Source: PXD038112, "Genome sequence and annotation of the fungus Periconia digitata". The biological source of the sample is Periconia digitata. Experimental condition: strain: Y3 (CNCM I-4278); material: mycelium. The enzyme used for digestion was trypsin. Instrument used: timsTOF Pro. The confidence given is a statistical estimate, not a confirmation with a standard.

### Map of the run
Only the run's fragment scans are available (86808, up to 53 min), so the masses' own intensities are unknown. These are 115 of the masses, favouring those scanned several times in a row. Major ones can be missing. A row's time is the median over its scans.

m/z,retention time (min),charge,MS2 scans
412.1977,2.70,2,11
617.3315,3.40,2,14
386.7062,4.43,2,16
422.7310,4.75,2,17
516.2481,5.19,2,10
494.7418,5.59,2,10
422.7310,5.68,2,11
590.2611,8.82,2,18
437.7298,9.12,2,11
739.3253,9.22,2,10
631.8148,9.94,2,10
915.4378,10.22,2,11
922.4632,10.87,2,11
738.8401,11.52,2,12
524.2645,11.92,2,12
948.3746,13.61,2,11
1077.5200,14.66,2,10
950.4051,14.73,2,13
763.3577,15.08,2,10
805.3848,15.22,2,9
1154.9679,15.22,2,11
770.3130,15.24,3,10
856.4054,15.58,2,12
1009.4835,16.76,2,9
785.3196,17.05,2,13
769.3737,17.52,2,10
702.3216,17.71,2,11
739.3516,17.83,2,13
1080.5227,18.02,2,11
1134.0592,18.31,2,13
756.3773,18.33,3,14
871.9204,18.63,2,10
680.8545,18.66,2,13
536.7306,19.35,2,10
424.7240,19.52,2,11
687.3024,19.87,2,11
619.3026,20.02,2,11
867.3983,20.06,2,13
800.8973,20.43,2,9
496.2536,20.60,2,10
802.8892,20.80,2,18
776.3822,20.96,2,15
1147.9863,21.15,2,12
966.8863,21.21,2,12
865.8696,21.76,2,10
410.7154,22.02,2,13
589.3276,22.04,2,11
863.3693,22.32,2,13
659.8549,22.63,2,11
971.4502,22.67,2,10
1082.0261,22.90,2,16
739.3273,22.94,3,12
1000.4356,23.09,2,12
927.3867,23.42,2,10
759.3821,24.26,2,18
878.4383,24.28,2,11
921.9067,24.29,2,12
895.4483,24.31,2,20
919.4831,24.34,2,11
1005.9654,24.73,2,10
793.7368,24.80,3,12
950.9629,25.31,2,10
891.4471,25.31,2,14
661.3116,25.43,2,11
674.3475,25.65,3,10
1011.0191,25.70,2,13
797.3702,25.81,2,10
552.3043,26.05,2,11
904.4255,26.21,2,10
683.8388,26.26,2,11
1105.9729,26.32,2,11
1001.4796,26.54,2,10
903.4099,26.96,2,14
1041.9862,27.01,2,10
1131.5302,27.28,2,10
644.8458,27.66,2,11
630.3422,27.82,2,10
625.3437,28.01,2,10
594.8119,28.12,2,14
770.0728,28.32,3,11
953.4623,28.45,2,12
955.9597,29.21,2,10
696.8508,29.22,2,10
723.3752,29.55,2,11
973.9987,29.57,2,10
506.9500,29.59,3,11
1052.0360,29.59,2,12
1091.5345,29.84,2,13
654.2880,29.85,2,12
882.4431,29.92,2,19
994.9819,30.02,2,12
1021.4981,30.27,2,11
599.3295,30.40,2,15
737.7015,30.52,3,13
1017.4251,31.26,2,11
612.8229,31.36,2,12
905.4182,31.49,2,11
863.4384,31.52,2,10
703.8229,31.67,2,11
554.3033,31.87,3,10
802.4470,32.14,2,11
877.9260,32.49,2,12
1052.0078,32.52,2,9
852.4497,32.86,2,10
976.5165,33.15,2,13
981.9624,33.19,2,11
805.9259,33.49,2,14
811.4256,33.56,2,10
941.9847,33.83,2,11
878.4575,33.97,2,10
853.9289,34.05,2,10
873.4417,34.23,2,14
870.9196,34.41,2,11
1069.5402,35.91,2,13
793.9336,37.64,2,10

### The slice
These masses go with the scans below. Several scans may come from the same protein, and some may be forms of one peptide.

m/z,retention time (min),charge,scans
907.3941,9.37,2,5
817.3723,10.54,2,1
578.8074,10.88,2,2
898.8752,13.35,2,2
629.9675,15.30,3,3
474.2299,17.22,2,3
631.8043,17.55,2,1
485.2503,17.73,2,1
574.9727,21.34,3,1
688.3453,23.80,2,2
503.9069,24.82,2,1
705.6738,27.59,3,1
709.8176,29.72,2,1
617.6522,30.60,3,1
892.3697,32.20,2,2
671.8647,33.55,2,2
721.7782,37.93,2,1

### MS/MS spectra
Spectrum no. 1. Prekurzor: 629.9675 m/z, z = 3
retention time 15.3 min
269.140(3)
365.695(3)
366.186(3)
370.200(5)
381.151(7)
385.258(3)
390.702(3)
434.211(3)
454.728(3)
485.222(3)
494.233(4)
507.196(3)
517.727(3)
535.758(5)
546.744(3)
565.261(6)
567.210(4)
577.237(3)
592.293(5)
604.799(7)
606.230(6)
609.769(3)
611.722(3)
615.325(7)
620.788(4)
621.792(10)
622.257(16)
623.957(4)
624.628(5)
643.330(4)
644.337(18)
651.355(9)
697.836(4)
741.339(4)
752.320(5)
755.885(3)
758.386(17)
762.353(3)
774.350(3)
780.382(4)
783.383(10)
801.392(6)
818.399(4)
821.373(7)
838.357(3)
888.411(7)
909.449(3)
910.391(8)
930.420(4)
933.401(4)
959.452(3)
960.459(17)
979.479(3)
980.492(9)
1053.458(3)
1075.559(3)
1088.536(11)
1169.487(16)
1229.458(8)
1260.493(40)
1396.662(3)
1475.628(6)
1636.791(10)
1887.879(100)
Peptide call: DHAGLADGTAAQEEHLPR - high, 90%
Assignments:
b4 381.151
y3 385.258
y6^2+ 390.702
y7^2+ 454.728
b5 494.233
b6 565.261
y11^2+ 604.799
prec-H2O^3+ 623.957
y5 651.355
y13^2+ 697.836
b15^2+ 752.320
y6 780.382
y16^2+ 818.399
b9 838.357
y8 979.479
prec 1887.879

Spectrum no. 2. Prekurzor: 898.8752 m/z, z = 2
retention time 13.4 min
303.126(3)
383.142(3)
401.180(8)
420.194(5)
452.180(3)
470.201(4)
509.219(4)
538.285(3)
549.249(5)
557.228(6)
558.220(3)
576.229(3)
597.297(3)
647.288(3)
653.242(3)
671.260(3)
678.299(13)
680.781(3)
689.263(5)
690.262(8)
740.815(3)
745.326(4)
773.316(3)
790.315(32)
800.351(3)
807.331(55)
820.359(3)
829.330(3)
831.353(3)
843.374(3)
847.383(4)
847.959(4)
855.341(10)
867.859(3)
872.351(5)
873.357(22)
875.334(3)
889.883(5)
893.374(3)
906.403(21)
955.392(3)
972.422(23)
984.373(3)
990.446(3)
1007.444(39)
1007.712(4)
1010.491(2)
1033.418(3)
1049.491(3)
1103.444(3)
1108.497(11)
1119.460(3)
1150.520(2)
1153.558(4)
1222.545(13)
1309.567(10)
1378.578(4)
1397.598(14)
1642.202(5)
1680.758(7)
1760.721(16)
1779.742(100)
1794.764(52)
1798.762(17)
Peptide call: (-17.03)-QSTTSSNTTVEEEDASK - very high, 99%
Assignments:
int. SNT 303.126
y5 549.249
b6-H2O 557.228
b7-H2O 671.260
y6 678.299
b7 689.263
y14-NH3^2+ 740.815
b8 790.315
y7 807.331
y16^2+ 843.374
b9-H2O 873.357
prec-H2O^2+ 889.883
y8 906.403
b10-H2O 972.422
b10 990.446
y9 1007.444
y10 1108.497
b11 1119.460
y11 1222.545
y12 1309.567
y13-H2O 1378.578

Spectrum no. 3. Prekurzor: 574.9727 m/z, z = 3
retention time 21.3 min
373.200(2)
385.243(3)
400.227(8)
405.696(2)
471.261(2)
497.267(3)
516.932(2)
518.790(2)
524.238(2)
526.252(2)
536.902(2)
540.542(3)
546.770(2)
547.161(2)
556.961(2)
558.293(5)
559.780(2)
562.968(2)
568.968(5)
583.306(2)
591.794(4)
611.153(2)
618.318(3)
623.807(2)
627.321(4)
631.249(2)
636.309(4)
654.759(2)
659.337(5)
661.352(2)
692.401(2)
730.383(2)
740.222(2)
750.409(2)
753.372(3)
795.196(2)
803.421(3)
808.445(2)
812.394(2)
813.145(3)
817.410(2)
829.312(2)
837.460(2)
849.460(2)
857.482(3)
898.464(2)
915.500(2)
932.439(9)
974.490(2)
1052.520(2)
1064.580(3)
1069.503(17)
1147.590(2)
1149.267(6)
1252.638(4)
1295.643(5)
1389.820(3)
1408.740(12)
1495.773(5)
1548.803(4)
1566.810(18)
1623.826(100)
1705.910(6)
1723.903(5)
Peptide call: VGASLLLHDSATSAGAPR - very high, 99%
Assignments:
int. ASLL 385.243
y4 400.227
y5 471.261
b10^2+ 497.267
y11-H2O^2+ 526.252
y6 558.293
prec-H2O^3+ 568.968
b12^2+ 583.306
y12^2+ 591.794
y7 659.337
y8 730.383
y17-H2O^2+ 803.421
y9 817.410
y10 932.439
b11 1064.580
y11 1069.503
b12-H2O 1147.590
b13 1252.638
y13 1295.643
y14 1408.740
y15 1495.773
b17 1548.803
y16 1566.810
y17 1623.826

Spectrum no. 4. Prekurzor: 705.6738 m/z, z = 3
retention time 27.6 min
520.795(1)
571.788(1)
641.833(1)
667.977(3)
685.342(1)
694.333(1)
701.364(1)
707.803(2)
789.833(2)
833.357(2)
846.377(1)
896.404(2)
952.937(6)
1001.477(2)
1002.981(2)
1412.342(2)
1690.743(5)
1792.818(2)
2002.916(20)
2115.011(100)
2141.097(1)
Peptide call: LPLTLYESVHESGPGESGDK - high, 90%
Assignments:
b11^2+ 641.833
y19^3+ 667.977
b12^2+ 685.342
y14^2+ 707.803
y9 833.357
y17^2+ 896.404
y18^2+ 952.937
y19^2+ 1001.477
y16 1690.743
prec 2115.011

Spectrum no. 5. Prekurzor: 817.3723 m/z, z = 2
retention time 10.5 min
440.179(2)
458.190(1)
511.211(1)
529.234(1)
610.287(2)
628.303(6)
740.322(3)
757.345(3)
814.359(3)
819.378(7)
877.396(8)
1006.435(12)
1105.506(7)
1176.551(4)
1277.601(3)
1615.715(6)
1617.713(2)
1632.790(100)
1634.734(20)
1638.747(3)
Peptide call: GGGNATAVEGPSATDSSR - high, 90%
Assignments:
b7 529.234
b8-H2O 610.287
b8 628.303
b9-NH3 740.322
b9 757.345
b10 814.359
y9 877.396
y10 1006.435
y11 1105.506
y12 1176.551
y13 1277.601

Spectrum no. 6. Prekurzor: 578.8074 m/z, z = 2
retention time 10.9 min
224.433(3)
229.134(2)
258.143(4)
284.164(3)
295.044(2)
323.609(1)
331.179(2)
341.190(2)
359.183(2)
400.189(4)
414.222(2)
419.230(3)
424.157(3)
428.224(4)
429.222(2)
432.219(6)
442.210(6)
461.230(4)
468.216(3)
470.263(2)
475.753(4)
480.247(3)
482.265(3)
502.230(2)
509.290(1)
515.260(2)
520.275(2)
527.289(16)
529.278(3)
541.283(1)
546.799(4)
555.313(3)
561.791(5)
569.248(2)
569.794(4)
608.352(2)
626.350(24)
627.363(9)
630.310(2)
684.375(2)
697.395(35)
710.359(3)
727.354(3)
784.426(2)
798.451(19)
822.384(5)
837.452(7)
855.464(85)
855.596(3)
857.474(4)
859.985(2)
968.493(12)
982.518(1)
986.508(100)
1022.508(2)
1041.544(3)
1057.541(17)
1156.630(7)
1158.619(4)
Peptide call: VAMGTAVVSGHK - very high, 99%
Assignments:
y3 341.190
y9-H2O^2+ 419.230
y4 428.224
b5-H2O 442.210
y5-H2O 509.290
y11-H2O^2+ 520.275
y5 527.289
y11^2+ 529.278
y6-H2O 608.352
y6 626.350
y7 697.395
y8 798.451
y9-H2O 837.452
y9 855.464
y10-H2O 968.493
y10 986.508
y11 1057.541

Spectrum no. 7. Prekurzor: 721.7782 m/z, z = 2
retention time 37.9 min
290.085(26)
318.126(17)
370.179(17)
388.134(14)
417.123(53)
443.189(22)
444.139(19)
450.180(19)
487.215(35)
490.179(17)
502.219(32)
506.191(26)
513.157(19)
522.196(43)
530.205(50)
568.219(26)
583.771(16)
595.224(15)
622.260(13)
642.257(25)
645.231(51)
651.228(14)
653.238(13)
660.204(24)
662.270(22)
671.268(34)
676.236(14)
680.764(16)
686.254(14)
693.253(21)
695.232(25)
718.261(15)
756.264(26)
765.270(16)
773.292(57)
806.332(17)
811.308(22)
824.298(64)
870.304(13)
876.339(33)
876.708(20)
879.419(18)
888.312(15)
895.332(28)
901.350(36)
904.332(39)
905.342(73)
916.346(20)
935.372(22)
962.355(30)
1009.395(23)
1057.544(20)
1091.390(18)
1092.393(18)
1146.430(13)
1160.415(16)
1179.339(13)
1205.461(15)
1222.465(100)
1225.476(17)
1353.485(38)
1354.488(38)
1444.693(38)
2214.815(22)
Peptide call: DGDEIDQMGFNMA - very high, 99%
Assignments:
b4 417.123
int. MGFN 450.180
y5-NH3 522.196
b5 530.205
b6 645.231
y6-NH3 653.238
b7-NH3 756.264
b7 773.292
a8 876.339
y8-H2O 895.332
b8 904.332
y9-NH3 1009.395
b10-NH3 1091.390
b10-NH3 isotope 1092.393
b11 1222.465
b12 1353.485
b12 isotope 1354.488

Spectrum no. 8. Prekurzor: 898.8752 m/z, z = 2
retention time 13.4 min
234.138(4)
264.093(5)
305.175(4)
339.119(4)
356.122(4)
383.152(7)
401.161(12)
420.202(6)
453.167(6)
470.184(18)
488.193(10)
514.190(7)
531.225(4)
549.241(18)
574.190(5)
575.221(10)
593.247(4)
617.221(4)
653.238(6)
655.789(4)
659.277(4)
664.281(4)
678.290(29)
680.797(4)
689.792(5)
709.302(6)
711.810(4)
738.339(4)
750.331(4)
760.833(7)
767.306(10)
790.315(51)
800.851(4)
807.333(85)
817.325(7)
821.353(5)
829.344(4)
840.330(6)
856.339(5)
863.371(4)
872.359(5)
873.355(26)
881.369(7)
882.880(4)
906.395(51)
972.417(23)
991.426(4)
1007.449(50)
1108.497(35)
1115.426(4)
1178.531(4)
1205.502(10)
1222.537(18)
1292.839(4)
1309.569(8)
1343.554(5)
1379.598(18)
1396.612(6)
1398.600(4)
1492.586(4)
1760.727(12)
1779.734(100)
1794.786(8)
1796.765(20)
Same precursor as scan 2 and at about the same time. The peaks in common include scan 2's y5, y6, y7, y8, y9, y10, y11 and y12.
Peptide call: (-17.03)-QSTTSSNTTVEEEDASK - very high, 99%
Assignments:
y3 305.175
b4-H2O 383.152
b4 401.161
y4 420.202
b5-H2O 470.184
b5 488.193
y5 549.241
b6 575.221
y6 678.290
y13-H2O^2+ 689.792
b8 790.315
y7 807.333
b9-H2O 873.355
y8 906.395
b10-H2O 972.417
y9 1007.449
y10 1108.497
y11-NH3 1205.502
y11 1222.537
y12 1309.569
y13 1396.612
b14 1492.586
prec 1796.765

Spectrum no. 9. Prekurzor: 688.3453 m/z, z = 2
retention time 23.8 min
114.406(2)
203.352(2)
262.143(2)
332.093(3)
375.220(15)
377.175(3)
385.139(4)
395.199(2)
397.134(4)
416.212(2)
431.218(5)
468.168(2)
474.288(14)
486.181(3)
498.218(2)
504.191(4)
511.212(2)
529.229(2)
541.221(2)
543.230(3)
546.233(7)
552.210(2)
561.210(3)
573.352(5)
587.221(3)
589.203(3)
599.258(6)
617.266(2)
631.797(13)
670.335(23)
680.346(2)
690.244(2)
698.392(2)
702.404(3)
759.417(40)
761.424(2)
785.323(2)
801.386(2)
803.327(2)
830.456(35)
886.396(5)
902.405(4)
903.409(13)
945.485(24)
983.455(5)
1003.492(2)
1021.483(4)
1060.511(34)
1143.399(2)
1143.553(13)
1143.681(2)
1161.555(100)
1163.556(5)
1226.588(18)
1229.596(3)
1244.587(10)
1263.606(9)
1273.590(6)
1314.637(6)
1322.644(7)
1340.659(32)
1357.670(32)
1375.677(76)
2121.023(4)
Peptide call: LTTDDAGEVVLDK - very high, 99%
Assignments:
y2 262.143
y3 375.220
b4 431.218
y4 474.288
b5 546.233
y5 573.352
b6-H2O 599.258
b6 617.266
y12^2+ 631.797
y6 702.404
y7 759.417
b8-H2O 785.323
b8 803.327
y8 830.456
b9 902.405
y9 945.485
b10-H2O 983.455
y10 1060.511
y11-H2O 1143.553
y11 1161.555
b12 1229.596
y12-H2O 1244.587
prec 1375.677

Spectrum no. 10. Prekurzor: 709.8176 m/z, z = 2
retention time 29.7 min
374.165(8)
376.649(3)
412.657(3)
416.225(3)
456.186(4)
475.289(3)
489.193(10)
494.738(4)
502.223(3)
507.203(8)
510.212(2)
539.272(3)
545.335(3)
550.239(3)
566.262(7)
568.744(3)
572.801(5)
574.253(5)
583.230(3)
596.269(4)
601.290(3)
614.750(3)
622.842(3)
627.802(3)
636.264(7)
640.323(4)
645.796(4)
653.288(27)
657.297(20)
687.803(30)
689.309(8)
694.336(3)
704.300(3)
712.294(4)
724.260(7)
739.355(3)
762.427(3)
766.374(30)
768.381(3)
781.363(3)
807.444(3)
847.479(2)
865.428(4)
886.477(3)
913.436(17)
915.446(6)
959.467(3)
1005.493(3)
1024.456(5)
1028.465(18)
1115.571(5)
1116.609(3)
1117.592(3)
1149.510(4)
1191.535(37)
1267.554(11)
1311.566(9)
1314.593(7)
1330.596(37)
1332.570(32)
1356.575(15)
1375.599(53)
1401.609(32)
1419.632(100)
Peptide call: unidentified
Seems to contain ions of: EVYDFLSTSC(+57.02)AK/2 at m/z 710.32, with y5 566.262, y6 653.288, y7 766.374, y9 1028.465, y10 1191.535

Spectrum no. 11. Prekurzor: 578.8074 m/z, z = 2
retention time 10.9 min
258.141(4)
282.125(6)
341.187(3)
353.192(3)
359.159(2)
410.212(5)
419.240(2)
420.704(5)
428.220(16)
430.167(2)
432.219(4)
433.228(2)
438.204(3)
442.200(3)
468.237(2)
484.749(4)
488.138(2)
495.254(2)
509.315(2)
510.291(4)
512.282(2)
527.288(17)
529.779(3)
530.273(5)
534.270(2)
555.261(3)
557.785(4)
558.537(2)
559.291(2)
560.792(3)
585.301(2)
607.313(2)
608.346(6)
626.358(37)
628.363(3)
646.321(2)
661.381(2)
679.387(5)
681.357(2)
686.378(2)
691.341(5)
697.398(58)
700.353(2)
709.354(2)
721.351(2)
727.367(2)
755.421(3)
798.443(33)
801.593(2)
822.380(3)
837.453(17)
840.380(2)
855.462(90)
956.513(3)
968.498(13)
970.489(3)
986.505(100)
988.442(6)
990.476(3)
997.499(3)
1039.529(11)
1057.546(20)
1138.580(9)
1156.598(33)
Same precursor as scan 6 and at about the same time. Recurring here: scan 6's y4, y5, y6, y7, y8, y9, y10 and y11.
Peptide call: VAMGTAVVSGHK - very high, 99%
Assignments:
y3 341.187
y4-H2O 410.212
y9-H2O^2+ 419.240
y4 428.220
y10-H2O^2+ 484.749
y5 527.288
y6-H2O 608.346
y6 626.358
y7-H2O 679.387
y7 697.398
y8 798.443
y9-H2O 837.453
y9 855.462
y10-H2O 968.498
y10 986.505
y11-H2O 1039.529
y11 1057.546

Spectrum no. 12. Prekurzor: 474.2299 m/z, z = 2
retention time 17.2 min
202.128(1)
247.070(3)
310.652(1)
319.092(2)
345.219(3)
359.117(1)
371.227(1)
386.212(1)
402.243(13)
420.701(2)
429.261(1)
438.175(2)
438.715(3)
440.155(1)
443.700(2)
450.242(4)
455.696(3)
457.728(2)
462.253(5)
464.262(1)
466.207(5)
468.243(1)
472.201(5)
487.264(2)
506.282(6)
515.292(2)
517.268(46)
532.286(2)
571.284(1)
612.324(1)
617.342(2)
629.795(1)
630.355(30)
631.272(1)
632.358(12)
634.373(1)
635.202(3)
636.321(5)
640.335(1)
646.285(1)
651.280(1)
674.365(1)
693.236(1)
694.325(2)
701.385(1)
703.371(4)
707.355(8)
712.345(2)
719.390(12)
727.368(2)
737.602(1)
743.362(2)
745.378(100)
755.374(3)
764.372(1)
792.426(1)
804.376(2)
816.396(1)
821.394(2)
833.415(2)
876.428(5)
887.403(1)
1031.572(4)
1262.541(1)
Peptide call: AMDIDGAVR - very high, 99%
Assignments:
y3 345.219
y4 402.243
y8^2+ 438.715
y5 517.268
y6 630.355
y7-H2O 727.368
y7 745.378
y8 876.428

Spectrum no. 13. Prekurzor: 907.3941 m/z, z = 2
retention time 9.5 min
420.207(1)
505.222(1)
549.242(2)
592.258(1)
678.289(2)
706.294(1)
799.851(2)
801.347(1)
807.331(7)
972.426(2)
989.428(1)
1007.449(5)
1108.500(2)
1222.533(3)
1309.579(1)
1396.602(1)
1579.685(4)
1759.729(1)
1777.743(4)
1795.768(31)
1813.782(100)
Compared with scan 2, this peptide measures about 17.04 Da heavier. The peaks in common include scan 2's y5, y6, y7, y10, y11 and y12. Shifted by that mass: that scan's b7 to 706.294.
Peptide call: QSTTSSNTTVEEEDASK - very high, 99%
Assignments:
y4 420.207
b5 505.222
y5 549.242
b6 592.258
y6 678.289
b7 706.294
y15^2+ 799.851
y7 807.331
y9-H2O 989.428
b10 1007.449
y10 1108.500
y11 1222.533
y12 1309.579
y13 1396.602
prec 1813.782

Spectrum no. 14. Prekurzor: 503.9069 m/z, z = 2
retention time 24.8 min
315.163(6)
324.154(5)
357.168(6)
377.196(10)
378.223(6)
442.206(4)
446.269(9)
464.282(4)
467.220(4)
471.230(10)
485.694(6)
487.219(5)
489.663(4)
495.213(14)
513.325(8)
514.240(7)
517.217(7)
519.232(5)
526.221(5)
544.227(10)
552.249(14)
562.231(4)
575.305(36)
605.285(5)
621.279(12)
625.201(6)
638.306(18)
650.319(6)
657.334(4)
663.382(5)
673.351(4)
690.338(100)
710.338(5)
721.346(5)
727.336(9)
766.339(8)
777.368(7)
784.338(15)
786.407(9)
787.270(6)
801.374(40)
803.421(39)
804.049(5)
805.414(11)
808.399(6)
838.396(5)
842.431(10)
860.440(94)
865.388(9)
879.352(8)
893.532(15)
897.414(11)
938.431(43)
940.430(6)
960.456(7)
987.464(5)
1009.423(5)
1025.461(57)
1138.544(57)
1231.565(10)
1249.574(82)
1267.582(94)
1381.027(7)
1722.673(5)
Peptide call: no confident match

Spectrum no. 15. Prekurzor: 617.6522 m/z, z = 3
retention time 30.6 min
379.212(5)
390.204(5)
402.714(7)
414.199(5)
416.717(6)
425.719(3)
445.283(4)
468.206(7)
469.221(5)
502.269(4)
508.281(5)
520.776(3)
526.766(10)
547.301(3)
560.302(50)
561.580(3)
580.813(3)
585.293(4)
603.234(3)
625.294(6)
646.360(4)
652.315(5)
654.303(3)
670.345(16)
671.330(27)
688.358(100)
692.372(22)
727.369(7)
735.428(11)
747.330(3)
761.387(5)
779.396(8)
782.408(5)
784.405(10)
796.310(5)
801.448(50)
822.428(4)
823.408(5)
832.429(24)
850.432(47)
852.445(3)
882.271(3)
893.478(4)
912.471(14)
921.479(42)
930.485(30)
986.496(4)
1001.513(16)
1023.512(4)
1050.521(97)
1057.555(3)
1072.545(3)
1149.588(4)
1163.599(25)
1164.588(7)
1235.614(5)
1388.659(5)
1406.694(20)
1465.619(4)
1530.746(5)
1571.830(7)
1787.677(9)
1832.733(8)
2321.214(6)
Peptide call: DGLIHGVSAAELQDIGQK - high, 90%
Assignments:
b8^2+ 390.204
int. QDIG 414.199
b9-H2O^2+ 416.717
b9^2+ 425.719
y4 445.283
y5 560.302
y6-H2O 670.345
y6-NH3 671.330
y6 688.358
b7 692.372
b8-H2O 761.387
b8 779.396
y7-NH3 784.405
y7 801.448
b9-H2O 832.429
b9 850.432
a10 893.478
y8-H2O 912.471
b10 921.479
y8 930.485
y9 1001.513
b11 1050.521
y10 1072.545
b12 1163.599
b14-H2O 1388.659
b14 1406.694

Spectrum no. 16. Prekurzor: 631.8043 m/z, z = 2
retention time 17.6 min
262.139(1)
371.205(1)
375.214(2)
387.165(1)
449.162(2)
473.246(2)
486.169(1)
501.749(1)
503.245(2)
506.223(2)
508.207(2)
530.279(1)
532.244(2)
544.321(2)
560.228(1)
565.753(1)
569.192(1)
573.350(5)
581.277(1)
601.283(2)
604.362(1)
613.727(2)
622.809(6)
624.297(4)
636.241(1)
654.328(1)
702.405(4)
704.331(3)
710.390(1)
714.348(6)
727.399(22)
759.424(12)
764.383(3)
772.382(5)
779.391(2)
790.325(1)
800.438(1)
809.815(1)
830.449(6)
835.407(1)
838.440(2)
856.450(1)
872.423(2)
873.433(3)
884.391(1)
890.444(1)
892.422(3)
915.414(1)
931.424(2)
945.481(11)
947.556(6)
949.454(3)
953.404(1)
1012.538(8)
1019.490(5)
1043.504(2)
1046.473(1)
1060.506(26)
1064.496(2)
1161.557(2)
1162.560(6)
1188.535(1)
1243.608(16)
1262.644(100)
Against scan 9, the neutral mass is about 113.08 Da lighter. Shared peaks include scan 9's y3, y5, y6, y7, y8, y9, y10 and y11.
Peptide call: TTDDAGEVVLDK - very high, 99%
Assignments:
y2 262.139
y7-H2O^2+ 371.205
y3 375.214
y9^2+ 473.246
y5 573.350
y11^2+ 581.277
prec-H2O^2+ 622.809
y6 702.405
y7 759.424
y8 830.449
y9 945.481
y10-NH3 1043.504
y10 1060.506
y11 1161.557

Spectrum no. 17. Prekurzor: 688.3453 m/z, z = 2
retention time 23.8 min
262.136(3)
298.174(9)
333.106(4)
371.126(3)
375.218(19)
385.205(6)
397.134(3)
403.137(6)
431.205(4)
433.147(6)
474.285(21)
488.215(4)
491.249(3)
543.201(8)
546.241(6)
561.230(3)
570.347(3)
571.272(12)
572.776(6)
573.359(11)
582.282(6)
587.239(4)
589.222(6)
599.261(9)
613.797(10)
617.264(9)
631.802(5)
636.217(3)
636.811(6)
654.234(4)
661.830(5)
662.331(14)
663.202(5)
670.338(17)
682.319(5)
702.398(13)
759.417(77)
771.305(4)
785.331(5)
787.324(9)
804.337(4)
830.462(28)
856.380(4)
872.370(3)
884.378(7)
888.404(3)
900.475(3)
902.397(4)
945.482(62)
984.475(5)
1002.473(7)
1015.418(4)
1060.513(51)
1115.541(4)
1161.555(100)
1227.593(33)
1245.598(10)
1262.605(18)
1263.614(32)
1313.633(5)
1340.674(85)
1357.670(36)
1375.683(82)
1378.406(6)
The same precursor as scan 9 and at about the same time. Recurring here: scan 9's y5, y6, y7, y8, y9, y10, y11 and y12^2+.
Peptide call: LTTDDAGEVVLDK - very high, 99%
Assignments:
y2 262.136
b3-H2O 298.174
y3 375.218
int. GEVV 385.205
b4 431.205
y4 474.285
b5 546.241
y11-NH3^2+ 572.776
y5 573.359
b6-H2O 599.261
b6 617.264
y12^2+ 631.802
y6 702.398
y7 759.417
b8-H2O 785.331
y8 830.462
b9-H2O 884.378
b9 902.397
y9 945.482
y10 1060.513
y11 1161.555
y12-NH3 1245.598
y12 1262.605
prec 1375.683

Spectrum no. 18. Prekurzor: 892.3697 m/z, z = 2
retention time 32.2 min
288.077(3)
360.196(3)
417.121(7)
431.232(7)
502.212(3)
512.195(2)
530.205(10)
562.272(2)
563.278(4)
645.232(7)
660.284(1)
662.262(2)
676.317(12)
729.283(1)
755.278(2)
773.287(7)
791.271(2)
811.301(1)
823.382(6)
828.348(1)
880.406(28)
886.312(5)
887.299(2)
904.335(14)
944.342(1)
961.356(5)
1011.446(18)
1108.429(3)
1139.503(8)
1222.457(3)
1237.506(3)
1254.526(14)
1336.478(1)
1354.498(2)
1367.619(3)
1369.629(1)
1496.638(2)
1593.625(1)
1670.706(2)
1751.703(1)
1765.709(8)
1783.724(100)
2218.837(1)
Compared with scan 7, this peptide measures about 341.18 Da heavier. Recurring here: that scan's b4, b5, b6, b7, b8 and b11.
Peptide call: DGDEIDQMGFNMANAR - very high, 99%
Assignments:
b3 288.077
y3 360.196
b4 417.121
y4 431.232
a5 502.212
b5-H2O 512.195
b5 530.205
y5 562.272
b6 645.232
y6 676.317
b7-H2O 755.278
b7 773.287
y7 823.382
y8 880.406
b8-H2O 886.312
b8-NH3 887.299
b8 904.335
b9 961.356
y9 1011.446
b10 1108.429
y10 1139.503
b11 1222.457
y11-NH3 1237.506
y11 1254.526
b12-NH3 1336.478
y12 1367.619
y13 1496.638
prec 1783.724

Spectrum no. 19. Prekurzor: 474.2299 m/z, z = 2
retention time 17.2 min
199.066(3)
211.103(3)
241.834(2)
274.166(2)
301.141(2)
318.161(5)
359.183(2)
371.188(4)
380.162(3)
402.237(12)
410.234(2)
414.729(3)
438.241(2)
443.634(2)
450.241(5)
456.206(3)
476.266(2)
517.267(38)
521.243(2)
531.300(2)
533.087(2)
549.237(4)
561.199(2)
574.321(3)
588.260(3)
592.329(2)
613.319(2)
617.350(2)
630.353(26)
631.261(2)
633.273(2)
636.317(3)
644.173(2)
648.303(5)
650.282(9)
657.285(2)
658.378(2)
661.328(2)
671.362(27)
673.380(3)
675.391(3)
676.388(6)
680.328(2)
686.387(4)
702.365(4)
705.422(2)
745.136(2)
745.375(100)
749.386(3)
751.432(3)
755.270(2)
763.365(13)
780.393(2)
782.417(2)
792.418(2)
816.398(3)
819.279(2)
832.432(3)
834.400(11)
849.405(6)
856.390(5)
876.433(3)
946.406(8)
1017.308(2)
The same precursor as scan 12 and at about the same time. Recurring here: scan 12's y5, y6, y7 and y8.
Peptide call: AMDIDGAVR - high, 90%
Assignments:
y5 517.267
y6-NH3 613.319
y6 630.353
y7 745.375
y8 876.433

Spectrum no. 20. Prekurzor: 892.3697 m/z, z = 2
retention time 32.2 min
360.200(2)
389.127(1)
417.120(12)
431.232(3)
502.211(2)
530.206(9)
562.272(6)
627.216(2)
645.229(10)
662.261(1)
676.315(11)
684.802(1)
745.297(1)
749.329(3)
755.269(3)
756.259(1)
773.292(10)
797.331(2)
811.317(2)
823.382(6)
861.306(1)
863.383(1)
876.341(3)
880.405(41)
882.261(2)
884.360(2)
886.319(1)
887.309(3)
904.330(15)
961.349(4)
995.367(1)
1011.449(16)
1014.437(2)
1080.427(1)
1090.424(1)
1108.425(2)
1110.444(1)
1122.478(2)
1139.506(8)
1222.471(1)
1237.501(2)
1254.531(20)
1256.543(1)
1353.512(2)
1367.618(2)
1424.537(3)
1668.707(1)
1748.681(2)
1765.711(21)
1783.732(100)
The same precursor as scan 18 and at about the same time. Recurring here: that scan's y5, y6, y7, y8, y9, y10, y11 and y12.
Peptide call: DGDEIDQMGFNMANAR - very high, 99%
Assignments:
y3 360.200
a4 389.127
b4 417.120
y4 431.232
a5 502.211
b5 530.206
y5 562.272
b6-H2O 627.216
b6 645.229
y6 676.315
a7 745.297
b7-NH3 756.259
b7 773.292
y14-H2O^2+ 797.331
y7 823.382
y8-NH3 863.383
a8 876.341
y8 880.405
b8-H2O 886.319
b8-NH3 887.309
b8 904.330
b9 961.349
y9 1011.449
a10 1080.427
b10-H2O 1090.424
b10 1108.425
y10-NH3 1122.478
y10 1139.506
b11 1222.471
y11-NH3 1237.501
y11 1254.531
b12 1353.512
y12 1367.618
b13 1424.537
y15 1668.707
prec 1783.732

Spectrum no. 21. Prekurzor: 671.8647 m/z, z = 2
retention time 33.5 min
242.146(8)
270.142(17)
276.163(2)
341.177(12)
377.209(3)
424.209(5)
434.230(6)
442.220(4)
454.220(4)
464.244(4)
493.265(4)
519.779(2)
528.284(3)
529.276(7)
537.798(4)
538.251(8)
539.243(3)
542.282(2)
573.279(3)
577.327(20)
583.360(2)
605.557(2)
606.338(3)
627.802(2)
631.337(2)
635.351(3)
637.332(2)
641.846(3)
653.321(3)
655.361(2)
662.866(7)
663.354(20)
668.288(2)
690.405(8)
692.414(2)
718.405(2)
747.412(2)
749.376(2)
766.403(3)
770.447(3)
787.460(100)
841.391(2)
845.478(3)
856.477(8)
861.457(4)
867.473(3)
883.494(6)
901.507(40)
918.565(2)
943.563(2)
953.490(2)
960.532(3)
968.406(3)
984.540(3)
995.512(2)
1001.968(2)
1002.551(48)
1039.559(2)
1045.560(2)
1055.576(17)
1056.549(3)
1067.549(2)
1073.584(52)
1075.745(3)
Peptide call: (+42.01)-AGVATNPLLSTTR - very high, 99%
Assignments:
a3 242.146
b3 270.142
y2 276.163
b4 341.177
y3 377.209
b5-H2O 424.209
b5 442.220
y4 464.244
y9-NH3^2+ 493.265
y10-H2O^2+ 528.284
b6-H2O 538.251
b6-NH3 539.243
y5 577.327
y12-H2O^2+ 606.338
b7 653.321
prec-H2O^2+ 662.866
prec-NH3^2+ 663.354
y6 690.405
b8-NH3 749.376
b8 766.403
y7-NH3 770.447
y7 787.460
y8-H2O 883.494
y8 901.507
y9-H2O 984.540
y9 1002.551
y10-H2O 1055.576
y10-NH3 1056.549
b11 1067.549
y10 1073.584

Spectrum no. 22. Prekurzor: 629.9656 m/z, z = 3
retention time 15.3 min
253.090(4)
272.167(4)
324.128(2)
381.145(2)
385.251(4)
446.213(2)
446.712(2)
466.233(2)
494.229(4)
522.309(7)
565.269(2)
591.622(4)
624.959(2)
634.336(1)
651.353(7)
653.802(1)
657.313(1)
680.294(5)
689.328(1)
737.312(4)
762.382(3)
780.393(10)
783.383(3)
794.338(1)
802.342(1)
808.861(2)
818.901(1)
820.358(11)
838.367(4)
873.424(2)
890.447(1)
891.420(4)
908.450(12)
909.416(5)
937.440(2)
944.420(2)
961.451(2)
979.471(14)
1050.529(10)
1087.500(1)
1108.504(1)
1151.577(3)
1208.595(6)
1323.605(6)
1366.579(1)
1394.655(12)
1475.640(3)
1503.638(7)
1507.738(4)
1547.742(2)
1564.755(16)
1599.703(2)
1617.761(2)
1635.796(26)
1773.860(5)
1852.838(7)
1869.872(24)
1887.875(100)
Same precursor as scan 1 and at about the same time. The peaks in common include that scan's b4, b5, b6, b9, y3, y5, y6 and y8.
Peptide call: DHAGLADGTAAQEEHLPR - very high, 99%
Assignments:
b2 253.090
y2 272.167
b3 324.128
b4 381.145
y3 385.251
y7-NH3^2+ 446.213
b5 494.229
y4 522.309
b6 565.269
y17^3+ 591.622
y5-NH3 634.336
y5 651.353
y12-NH3^2+ 653.802
b7 680.294
y13-NH3^2+ 689.328
b8 737.312
y6-H2O 762.382
y6 780.393
b16^2+ 808.861
b9-H2O 820.358
b9 838.367
y7-H2O 890.447
y7-NH3 891.420
y7 908.450
y8 979.471
y9 1050.529
b12 1108.504
y10 1151.577
y11 1208.595
y12 1323.605
b14 1366.579
y13 1394.655
a15 1475.640
b15 1503.638
y14 1507.738
y15-NH3 1547.742
y15 1564.755
b16-NH3 1599.703
y16-H2O 1617.761
y16 1635.796
prec 1887.875

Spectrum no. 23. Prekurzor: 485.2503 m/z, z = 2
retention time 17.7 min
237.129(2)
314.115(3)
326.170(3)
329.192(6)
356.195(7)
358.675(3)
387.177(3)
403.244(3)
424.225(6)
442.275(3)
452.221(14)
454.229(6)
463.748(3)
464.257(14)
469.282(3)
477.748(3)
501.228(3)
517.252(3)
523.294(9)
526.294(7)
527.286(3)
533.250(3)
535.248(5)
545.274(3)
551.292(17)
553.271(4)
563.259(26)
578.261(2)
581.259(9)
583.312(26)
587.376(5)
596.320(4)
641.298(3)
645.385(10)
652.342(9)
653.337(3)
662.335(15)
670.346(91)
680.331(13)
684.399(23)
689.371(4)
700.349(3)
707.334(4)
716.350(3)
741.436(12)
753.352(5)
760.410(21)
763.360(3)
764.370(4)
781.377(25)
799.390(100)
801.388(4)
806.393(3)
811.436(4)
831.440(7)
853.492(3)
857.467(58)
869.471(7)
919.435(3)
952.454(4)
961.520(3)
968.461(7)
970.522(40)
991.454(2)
Peptide call: no peptide assigned

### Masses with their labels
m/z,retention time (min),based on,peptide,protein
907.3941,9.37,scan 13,QSTTSSNTTVEEEDASK,STF2-like protein (A0A9W4ULB0)
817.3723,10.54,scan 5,GGGNATAVEGPSATDSSR,COP9 signalosome complex subunit 6 (A0A9W4XMT1)
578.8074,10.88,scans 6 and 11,VAMGTAVVSGHK,Cytidine deaminase (A0A9W4U9E8)
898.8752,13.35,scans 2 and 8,(-17.03)-QSTTSSNTTVEEEDASK,STF2-like protein (A0A9W4ULB0)
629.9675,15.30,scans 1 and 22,DHAGLADGTAAQEEHLPR,STF2-like protein (A0A9W4ULB0)
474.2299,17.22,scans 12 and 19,AMDIDGAVR,COP9 signalosome complex subunit 6 (A0A9W4XMT1)
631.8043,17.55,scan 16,TTDDAGEVVLDK,COP9 signalosome complex subunit 6 (A0A9W4XMT1)
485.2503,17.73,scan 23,not assigned,-
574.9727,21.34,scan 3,VGASLLLHDSATSAGAPR,Cytidine deaminase (A0A9W4U9E8)
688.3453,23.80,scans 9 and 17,LTTDDAGEVVLDK,COP9 signalosome complex subunit 6 (A0A9W4XMT1)
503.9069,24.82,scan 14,not assigned,-
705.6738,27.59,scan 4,LPLTLYESVHESGPGESGDK,COP9 signalosome complex subunit 6 (A0A9W4XMT1)
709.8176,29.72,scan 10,not assigned,-
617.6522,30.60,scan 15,DGLIHGVSAAELQDIGQK,Cytidine deaminase (A0A9W4U9E8)
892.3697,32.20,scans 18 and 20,DGDEIDQMGFNMANAR,STF2-like protein (A0A9W4ULB0)
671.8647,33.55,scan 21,(+42.01)-AGVATNPLLSTTR,COP9 signalosome complex subunit 6 (A0A9W4XMT1)
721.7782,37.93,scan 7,DGDEIDQMGFNMA,STF2-like protein (A0A9W4ULB0)

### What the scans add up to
- Scans 1, 2, 7, 8, 13, 18, 20 and 22: 4 peptides of STF2-like protein (PDIGIT_LOCUS11208, A0A9W4ULB0). These scans cover residues 140-157, 185-200 and 241-257 of its 259 residues.
- Scans 3, 6, 11 and 15: 3 peptides of Cytidine deaminase (PDIGIT_LOCUS5127, A0A9W4U9E8). These scans cover residues 18-35, 52-69 and 90-101 of its 182 residues.
- Scans 4, 5, 9, 12, 16, 17, 19 and 21: 6 peptides of COP9 signalosome complex subunit 6 (PDIGIT_LOCUS10449, A0A9W4XMT1). These scans cover residues 2-14, 71-83, 155-183 and 212-229 of its 424 residues.